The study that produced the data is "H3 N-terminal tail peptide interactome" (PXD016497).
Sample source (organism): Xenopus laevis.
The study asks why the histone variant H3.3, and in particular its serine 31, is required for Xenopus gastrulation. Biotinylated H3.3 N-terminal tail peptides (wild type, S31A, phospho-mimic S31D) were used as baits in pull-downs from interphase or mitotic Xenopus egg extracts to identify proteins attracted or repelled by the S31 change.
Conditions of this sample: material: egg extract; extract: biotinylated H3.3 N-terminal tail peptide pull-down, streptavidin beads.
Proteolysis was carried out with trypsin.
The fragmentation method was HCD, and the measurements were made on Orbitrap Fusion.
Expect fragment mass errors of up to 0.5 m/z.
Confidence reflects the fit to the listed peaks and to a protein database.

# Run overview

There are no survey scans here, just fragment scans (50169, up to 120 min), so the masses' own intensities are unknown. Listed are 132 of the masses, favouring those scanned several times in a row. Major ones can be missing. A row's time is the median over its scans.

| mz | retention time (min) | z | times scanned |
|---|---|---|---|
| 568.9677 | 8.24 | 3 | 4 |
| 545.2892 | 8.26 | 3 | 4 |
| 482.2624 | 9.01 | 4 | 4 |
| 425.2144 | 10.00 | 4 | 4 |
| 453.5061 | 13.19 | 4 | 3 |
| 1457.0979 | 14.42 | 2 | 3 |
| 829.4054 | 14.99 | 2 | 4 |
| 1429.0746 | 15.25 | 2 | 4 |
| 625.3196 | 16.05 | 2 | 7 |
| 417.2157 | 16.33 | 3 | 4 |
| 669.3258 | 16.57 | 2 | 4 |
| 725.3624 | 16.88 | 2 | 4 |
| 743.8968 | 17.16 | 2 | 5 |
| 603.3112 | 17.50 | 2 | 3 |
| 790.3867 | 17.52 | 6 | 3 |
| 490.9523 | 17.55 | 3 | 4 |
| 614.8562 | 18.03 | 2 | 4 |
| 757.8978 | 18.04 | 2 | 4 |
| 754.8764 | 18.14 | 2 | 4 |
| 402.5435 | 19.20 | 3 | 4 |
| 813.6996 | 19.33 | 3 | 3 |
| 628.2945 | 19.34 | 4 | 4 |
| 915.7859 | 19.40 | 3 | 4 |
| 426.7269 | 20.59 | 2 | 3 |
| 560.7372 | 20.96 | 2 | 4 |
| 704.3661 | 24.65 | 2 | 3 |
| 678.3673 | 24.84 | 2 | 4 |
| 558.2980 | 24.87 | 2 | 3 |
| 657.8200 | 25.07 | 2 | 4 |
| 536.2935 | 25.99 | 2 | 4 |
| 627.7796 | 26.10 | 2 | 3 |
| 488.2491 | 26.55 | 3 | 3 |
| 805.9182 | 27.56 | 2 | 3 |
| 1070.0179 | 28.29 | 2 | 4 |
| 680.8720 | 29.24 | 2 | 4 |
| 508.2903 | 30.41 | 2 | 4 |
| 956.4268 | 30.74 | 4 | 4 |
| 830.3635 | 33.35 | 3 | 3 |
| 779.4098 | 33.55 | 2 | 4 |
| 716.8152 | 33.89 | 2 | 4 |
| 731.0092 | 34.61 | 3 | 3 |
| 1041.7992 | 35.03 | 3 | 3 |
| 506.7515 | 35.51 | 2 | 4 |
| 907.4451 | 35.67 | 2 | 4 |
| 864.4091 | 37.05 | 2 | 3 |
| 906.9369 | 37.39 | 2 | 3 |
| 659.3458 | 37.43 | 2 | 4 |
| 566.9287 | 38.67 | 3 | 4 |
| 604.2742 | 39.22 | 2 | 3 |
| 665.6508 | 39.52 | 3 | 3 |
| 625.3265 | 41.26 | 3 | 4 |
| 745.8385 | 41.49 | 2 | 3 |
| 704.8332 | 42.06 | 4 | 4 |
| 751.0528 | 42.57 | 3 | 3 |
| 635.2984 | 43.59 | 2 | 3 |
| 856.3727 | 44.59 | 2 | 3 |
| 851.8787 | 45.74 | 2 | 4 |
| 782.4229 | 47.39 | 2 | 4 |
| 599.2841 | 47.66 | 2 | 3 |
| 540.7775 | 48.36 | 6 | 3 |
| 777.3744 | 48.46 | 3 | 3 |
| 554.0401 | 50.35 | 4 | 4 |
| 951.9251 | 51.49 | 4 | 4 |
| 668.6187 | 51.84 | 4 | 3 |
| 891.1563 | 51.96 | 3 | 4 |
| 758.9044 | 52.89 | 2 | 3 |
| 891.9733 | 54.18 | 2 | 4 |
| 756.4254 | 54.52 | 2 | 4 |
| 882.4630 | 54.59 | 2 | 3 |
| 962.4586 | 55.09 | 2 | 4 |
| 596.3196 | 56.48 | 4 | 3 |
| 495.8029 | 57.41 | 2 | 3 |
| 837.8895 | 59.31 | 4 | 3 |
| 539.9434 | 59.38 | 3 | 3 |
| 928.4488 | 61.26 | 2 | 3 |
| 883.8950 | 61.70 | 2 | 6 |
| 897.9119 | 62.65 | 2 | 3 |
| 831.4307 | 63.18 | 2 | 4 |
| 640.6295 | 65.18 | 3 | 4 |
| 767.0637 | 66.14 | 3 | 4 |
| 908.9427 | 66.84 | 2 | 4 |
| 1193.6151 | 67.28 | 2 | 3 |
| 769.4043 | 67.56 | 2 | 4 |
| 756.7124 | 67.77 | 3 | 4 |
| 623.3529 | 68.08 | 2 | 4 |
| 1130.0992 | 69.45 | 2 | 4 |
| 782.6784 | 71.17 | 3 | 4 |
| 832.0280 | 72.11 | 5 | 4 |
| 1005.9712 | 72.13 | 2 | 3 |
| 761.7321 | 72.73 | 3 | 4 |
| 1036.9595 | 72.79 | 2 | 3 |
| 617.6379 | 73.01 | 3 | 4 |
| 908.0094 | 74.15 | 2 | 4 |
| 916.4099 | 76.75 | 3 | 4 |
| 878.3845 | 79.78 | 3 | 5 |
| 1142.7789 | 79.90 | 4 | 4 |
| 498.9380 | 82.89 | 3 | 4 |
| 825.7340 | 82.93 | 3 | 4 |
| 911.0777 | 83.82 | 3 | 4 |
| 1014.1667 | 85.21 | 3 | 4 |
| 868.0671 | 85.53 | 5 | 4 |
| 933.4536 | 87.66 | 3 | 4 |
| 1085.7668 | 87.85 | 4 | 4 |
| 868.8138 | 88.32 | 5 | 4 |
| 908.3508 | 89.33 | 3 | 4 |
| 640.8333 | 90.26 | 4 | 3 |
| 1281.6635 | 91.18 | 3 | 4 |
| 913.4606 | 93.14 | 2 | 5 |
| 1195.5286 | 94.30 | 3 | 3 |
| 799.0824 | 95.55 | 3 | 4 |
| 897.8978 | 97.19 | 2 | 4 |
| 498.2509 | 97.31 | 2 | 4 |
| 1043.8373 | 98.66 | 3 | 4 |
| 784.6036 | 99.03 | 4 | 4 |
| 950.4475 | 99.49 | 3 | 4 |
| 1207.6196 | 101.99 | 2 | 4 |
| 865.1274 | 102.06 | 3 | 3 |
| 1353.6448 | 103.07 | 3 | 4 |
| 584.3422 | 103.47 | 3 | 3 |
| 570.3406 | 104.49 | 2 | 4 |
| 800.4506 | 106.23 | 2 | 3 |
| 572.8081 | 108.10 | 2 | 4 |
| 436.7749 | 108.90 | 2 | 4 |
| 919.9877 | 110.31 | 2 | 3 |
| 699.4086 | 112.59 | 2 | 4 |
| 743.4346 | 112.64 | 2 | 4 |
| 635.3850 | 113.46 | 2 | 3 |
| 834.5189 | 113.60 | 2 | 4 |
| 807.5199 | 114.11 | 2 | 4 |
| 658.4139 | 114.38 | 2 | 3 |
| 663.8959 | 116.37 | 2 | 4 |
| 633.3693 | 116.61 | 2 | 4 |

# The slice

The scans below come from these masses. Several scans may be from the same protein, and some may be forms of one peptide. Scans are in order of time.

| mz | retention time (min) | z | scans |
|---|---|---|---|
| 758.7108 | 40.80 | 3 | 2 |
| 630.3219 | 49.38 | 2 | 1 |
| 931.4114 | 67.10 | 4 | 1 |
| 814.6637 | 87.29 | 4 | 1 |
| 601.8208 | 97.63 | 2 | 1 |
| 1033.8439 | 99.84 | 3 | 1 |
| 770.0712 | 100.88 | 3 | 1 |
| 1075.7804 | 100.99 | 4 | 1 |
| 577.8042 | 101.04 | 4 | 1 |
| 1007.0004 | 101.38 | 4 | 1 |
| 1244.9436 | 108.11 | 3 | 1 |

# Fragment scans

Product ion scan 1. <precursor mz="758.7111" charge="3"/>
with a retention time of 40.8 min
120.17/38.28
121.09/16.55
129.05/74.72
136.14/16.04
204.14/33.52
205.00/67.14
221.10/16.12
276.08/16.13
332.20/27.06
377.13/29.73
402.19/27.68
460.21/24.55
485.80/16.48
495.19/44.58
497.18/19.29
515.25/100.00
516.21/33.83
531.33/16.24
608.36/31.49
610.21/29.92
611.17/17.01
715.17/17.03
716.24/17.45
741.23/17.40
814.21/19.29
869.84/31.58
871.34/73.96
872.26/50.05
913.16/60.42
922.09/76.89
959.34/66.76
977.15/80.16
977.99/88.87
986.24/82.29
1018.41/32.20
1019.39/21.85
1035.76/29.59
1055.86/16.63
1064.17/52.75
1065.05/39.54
Shortlist: {"FGVQTDRVDQSAVNFDYKGK": "99%"}
Fragment ions: y1-H2O (129.05), Imm-Y (136.14), y2 (204.14), b2 (205.00), a3 (276.08), y3 (332.20), y10+++ (377.13), y8++ (485.80), y4 (495.19), b11-H2O++ (608.36), y5 (610.21), y14++ (814.21), y7 (871.34), y7 isotope (872.26), y16++ (922.09), y17++ (986.24), b9 (1018.41), b9 isotope (1019.39), y18++ or b18++ (1035.76), y19++ (1064.17)

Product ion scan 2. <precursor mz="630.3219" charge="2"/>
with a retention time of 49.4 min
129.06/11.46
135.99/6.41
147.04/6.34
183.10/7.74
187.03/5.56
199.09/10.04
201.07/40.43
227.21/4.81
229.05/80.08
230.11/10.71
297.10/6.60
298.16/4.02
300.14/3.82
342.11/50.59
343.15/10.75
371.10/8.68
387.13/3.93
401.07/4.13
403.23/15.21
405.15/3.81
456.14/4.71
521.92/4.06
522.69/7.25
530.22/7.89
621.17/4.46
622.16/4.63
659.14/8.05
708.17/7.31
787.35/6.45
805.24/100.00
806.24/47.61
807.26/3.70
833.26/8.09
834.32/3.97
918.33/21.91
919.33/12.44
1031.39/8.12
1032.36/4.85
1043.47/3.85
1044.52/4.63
Shortlist: {"DLLLPSSEEEK": "99%"}
Fragment ions: y1-H2O (129.06), y1 (147.04), a2 (201.07), b2 (229.05), b3 (342.11), y3-H2O (387.13), y7++ (403.23), y3 (405.15), y6 (708.17), y7-H2O (787.35), y7 (805.24), y7 isotope (806.24), y8 (918.33), y8 isotope (919.33), y9 (1031.39), y9 isotope (1032.36)

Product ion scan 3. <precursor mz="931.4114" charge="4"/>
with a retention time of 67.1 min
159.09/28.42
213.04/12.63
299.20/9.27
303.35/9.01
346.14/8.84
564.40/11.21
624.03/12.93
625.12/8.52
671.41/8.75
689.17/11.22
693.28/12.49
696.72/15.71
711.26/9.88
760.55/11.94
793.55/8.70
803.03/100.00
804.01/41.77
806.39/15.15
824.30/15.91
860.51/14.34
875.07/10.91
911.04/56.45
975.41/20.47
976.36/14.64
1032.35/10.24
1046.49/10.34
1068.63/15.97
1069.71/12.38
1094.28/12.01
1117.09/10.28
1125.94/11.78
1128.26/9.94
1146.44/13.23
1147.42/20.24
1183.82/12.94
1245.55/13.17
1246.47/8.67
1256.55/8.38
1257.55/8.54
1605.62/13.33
Shortlist: {"SAAGHSLSISTDETDDWETDPDFVNDIDEKEQR": "99%"}
Fragment ions: b5++ or b3-NH3 (213.04), b12++ (564.40), b7 (624.03), y5 (689.17), b8-H2O (693.28), y11++ (696.72), b8 (711.26), y13++ (803.03), b9-H2O (806.39), b9 (824.30), y15++ or b10 (911.04), y16++ (975.41), y8 (1032.35), y17++ (1068.63), y18-H2O++ (1117.09), y18++ (1125.94), y9-H2O (1128.26), y9 (1146.44), y19++ or b32+++ (1183.82), y10 (1245.55), y10 isotope (1246.47), b13 (1256.55)

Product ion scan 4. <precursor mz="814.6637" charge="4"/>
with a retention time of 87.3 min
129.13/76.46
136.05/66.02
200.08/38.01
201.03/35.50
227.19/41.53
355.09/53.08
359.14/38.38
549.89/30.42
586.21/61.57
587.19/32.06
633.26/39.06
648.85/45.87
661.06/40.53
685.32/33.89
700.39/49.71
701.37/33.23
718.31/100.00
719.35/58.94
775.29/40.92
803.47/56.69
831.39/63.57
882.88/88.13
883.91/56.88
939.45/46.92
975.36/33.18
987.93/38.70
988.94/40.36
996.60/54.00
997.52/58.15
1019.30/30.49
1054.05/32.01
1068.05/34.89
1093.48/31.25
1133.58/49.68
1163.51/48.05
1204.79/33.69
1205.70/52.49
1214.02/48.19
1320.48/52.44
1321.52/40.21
Shortlist: {"RLIFSTITSNMNLSEEVDLEDYVARPDK": "99%"}
Fragment ions: Imm-Y (136.05), a3 (355.09), y3 (359.14), y5 (586.21), y6 (685.32), b6 (718.31), b6 isotope (719.35), y20+++ or y13++ (775.29), b7 (831.39), y15++ (882.88), y16++ (939.45), y17++ (996.60), b10 (1133.58), b21++ (1204.79), y10 (1205.70), y11 (1320.48), y11 isotope (1321.52)

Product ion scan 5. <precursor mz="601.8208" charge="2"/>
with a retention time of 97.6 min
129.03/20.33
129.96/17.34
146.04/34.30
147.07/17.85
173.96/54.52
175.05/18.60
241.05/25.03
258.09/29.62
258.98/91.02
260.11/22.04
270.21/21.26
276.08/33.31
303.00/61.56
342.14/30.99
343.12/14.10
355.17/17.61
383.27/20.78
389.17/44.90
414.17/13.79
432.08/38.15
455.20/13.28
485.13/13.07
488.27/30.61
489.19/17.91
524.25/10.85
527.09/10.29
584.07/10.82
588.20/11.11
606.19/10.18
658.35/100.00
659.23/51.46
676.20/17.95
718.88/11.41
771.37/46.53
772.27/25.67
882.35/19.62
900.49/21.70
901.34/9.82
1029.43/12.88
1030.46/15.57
Shortlist: {"(ac)-MEEIGIVIEK": "99%"}
Fragment ions: y1-H2O (129.03), a1 (146.04), y1 (147.07), b1 (173.96), y2-H2O (258.09), y2 (276.08), b2 (303.00), y3 (389.17), b3-H2O (414.17), b3 (432.08), y4 (488.27), b4-H2O (527.09), y6 (658.35), y6 isotope (659.23), y7 (771.37), y7 isotope (772.27), y8 (900.49), y8 isotope (901.34), y9 (1029.43)

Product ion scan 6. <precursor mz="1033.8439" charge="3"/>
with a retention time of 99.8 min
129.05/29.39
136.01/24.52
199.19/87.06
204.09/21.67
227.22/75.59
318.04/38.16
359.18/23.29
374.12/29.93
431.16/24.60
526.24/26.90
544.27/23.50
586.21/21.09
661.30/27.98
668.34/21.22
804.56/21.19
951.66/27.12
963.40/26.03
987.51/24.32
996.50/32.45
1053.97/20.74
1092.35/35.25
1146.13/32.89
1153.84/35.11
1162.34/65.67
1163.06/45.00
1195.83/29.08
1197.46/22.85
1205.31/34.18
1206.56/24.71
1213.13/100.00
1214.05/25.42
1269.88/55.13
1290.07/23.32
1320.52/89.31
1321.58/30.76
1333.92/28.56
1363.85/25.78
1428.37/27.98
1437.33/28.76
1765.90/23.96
Relative to scan 4, the neutral mass is about 156.12 Da lighter. Recurring here: scan 4's y3, y5, y10, y11 and y17++.
Shortlist: {"LIFSTITSNMNLSEEVDLEDYVARPDK": "90%"}
Fragment ions: y1-H2O (129.05), Imm-Y (136.01), a2 (199.19), b2 (227.22), y3 (359.18), b3 (374.12), b5-H2O (544.27), y5 (586.21), y11++ (661.30), y6-NH3 or b12++ (668.34), y8 (963.40), y17-H2O++ (987.51), y17++ (996.50), y9 (1092.35), y20++ (1162.34), y10 (1205.31), y21++ (1213.13), y22++ (1269.88), y11 (1320.52), y11 isotope (1321.58), y24++ (1363.85), y25++ (1437.33)

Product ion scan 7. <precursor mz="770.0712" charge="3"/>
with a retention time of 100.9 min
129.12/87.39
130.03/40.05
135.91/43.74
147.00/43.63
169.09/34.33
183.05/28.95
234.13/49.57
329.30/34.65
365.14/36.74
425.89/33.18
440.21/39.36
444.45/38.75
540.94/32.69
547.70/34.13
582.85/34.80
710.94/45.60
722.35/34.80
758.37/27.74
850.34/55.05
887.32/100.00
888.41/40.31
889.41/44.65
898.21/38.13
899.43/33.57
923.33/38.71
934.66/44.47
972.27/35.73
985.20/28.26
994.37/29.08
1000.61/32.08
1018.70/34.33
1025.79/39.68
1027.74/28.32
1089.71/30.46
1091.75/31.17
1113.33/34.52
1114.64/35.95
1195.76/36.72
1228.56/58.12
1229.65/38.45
Shortlist: {"YLRIPDEIIDMVKEEVMSK": "99%"}
Fragment ions: y1-H2O (129.12), Imm-Y (135.91), y1 (147.00), y3++ (183.05), y2 (234.13), y3 (365.14), y7++ (425.89), b7++ (444.45), y9++ (540.94), y6 (722.35), b6 (758.37), y7 (850.34), b7 (887.32), b7 isotope (888.41), b15++ (923.33), b16++ (972.27), b8 (1000.61), b10 (1228.56), b10 isotope (1229.65)

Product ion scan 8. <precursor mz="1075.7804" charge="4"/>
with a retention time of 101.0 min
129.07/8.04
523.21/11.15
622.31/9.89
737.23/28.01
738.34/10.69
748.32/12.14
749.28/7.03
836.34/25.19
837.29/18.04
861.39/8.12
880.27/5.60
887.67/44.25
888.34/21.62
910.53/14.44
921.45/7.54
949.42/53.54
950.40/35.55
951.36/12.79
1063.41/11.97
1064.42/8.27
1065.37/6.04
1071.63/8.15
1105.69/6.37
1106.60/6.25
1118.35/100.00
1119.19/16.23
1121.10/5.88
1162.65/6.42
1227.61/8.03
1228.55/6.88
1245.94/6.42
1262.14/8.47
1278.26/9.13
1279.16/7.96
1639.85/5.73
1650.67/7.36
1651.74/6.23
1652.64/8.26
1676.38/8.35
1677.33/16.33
Shortlist: {"HSNALVDVLPPEADSSITM(ox)LTADQKPDVLYSDIGGMDIQK": "85%"}
Fragment ions: y1-H2O (129.07), b5 (523.21), b6 (622.31), b7 (737.23), b7 isotope (738.34), y7 (748.32), y7 isotope (749.28), b8 (836.34), y8 (861.39), a9 (921.45), b9 (949.42), b9 isotope (950.40), y10 (1063.41), y10 isotope (1064.42), y31+++ (1118.35), y22++ (1227.61), y23++ (1278.26), y15 (1650.67), y15 isotope (1651.74), y31++ (1676.38)

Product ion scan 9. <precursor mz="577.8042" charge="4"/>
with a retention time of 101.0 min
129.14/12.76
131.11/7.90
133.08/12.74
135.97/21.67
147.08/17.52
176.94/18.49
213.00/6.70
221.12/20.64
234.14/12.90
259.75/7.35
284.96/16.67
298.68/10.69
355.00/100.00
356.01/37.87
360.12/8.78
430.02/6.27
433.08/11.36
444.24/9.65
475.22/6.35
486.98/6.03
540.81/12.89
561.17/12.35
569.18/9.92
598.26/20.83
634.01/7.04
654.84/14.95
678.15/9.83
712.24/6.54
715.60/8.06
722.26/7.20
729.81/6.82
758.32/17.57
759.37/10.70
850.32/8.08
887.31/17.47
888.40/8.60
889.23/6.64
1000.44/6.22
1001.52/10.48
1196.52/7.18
Same neutral mass as scan 7, at another charge and at about the same time. The peaks in common include scan 7's b7, b7++, b8, y1, y2, y6, y7 and y9++.
Shortlist: {"YLRIPDEIIDMVKEEVMSK": "99%"}
Fragment ions: y1-H2O (129.14), Imm-Y (135.97), y1 (147.08), y2 (234.14), y9-H2O+++ (355.00), b3 (433.08), b7++ (444.24), y8++ (475.22), y9++ (540.81), y10++ (598.26), y11++ (654.84), y17+++ (678.15), y6 (722.26), b12++ (729.81), b6 (758.32), b6 isotope (759.37), y7 (850.32), b7 (887.31), b7 isotope (888.40), b8 (1000.44)

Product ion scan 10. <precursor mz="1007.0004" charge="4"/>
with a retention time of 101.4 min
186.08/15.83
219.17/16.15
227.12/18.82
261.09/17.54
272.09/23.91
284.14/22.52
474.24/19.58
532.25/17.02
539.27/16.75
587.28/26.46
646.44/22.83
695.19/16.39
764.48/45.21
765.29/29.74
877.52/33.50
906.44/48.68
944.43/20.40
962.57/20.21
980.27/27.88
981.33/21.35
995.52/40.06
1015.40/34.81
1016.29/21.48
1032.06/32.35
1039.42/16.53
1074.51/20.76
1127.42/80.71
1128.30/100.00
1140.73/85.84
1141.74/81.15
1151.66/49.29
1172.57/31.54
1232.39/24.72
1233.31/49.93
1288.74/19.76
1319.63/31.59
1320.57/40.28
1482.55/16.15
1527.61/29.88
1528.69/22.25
Shortlist: {"GSGQDEAPSLVSSRPLTALSFLGPEPEDLEDLYSRYK selected as M+1": "55%"}
Fragment ions: y12++ (764.48), b18++ (877.52), y7 (944.43), y16++ (962.57), y26+++ (995.52), y30+++ or b23-H2O++ (1127.42), b12 (1128.30), y33+++ (1232.39), b26-H2O++ (1288.74), y12 (1527.61), y12 isotope (1528.69)

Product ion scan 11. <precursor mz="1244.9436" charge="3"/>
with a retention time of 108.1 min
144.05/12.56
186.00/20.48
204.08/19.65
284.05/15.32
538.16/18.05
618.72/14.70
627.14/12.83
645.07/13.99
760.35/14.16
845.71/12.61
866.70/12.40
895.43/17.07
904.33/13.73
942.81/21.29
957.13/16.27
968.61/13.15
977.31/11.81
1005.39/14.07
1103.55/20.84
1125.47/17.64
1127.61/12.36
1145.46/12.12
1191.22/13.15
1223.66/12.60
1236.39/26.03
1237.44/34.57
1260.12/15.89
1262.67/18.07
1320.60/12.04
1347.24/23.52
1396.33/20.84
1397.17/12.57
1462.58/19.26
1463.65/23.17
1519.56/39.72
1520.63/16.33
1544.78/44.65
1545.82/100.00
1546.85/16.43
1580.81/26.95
Shortlist: {"GSGQDEAPSLVSSRPLTALSFLGPEPEDLEDLYSR": "90%"}
Fragment ions: y4 (538.16), y10++ (618.72), b7-H2O (627.14), b7 (645.07), y13++ (760.35), y7 (895.43), b20-H2O++ (968.61), b20++ (977.31), y10 (1236.39), y22++ (1260.12), y25++ (1396.33), y12 (1462.58), y13 (1519.56), y13 isotope (1520.63), y28++ (1544.78), y29++ (1580.81)

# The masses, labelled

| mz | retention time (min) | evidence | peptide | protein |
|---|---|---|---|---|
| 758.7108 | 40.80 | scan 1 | FGVQTDRVDQSAVNFDYKGK | cttn.S |
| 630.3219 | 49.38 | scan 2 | DLLLPSSEEEK | a variant or close relative of rps27 |
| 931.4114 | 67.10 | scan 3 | SAAGHSLSISTDETDDWETDPDFVNDIDEKEQR | cttn.S |
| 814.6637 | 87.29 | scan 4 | RLIFSTITSNMNLSEEVDLEDYVARPDK | psmc4.L |
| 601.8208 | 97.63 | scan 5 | (ac)-MEEIGIVIEK | psmc4.L |
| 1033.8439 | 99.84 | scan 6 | LIFSTITSNMNLSEEVDLEDYVARPDK | psmc4.L |
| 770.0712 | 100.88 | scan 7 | YLRIPDEIIDMVKEEVMSK | lsm4.S |
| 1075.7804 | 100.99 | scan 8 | HSNALVDVLPPEADSSITM(ox)LTADQKPDVLYSDIGGMDIQK | psmc4.L |
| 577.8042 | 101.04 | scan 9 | YLRIPDEIIDMVKEEVMSK | lsm4.S |
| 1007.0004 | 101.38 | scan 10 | GSGQDEAPSLVSSRPLTALSFLGPEPEDLEDLYSRYK selected as M+1 (uncertain) | psmc4.L, if the peptide is right |
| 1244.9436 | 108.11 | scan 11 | GSGQDEAPSLVSSRPLTALSFLGPEPEDLEDLYSR | psmc4.L |

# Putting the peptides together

- Scans 1 and 3: 2 peptides of Cortactin S homeolog (cttn.S, B7ZQN6). These scans cover residues 4-36 and 123-142 of its 530 residues.
- Scans 4, 5, 6, 8 and 11: 5 peptides of 26S proteasome regulatory subunit 6B (psmc4.L, Q6PAD3). These scans cover residues 1-45, 137-176 and 344-371 of its 420 residues. Scan 10 may belong here too.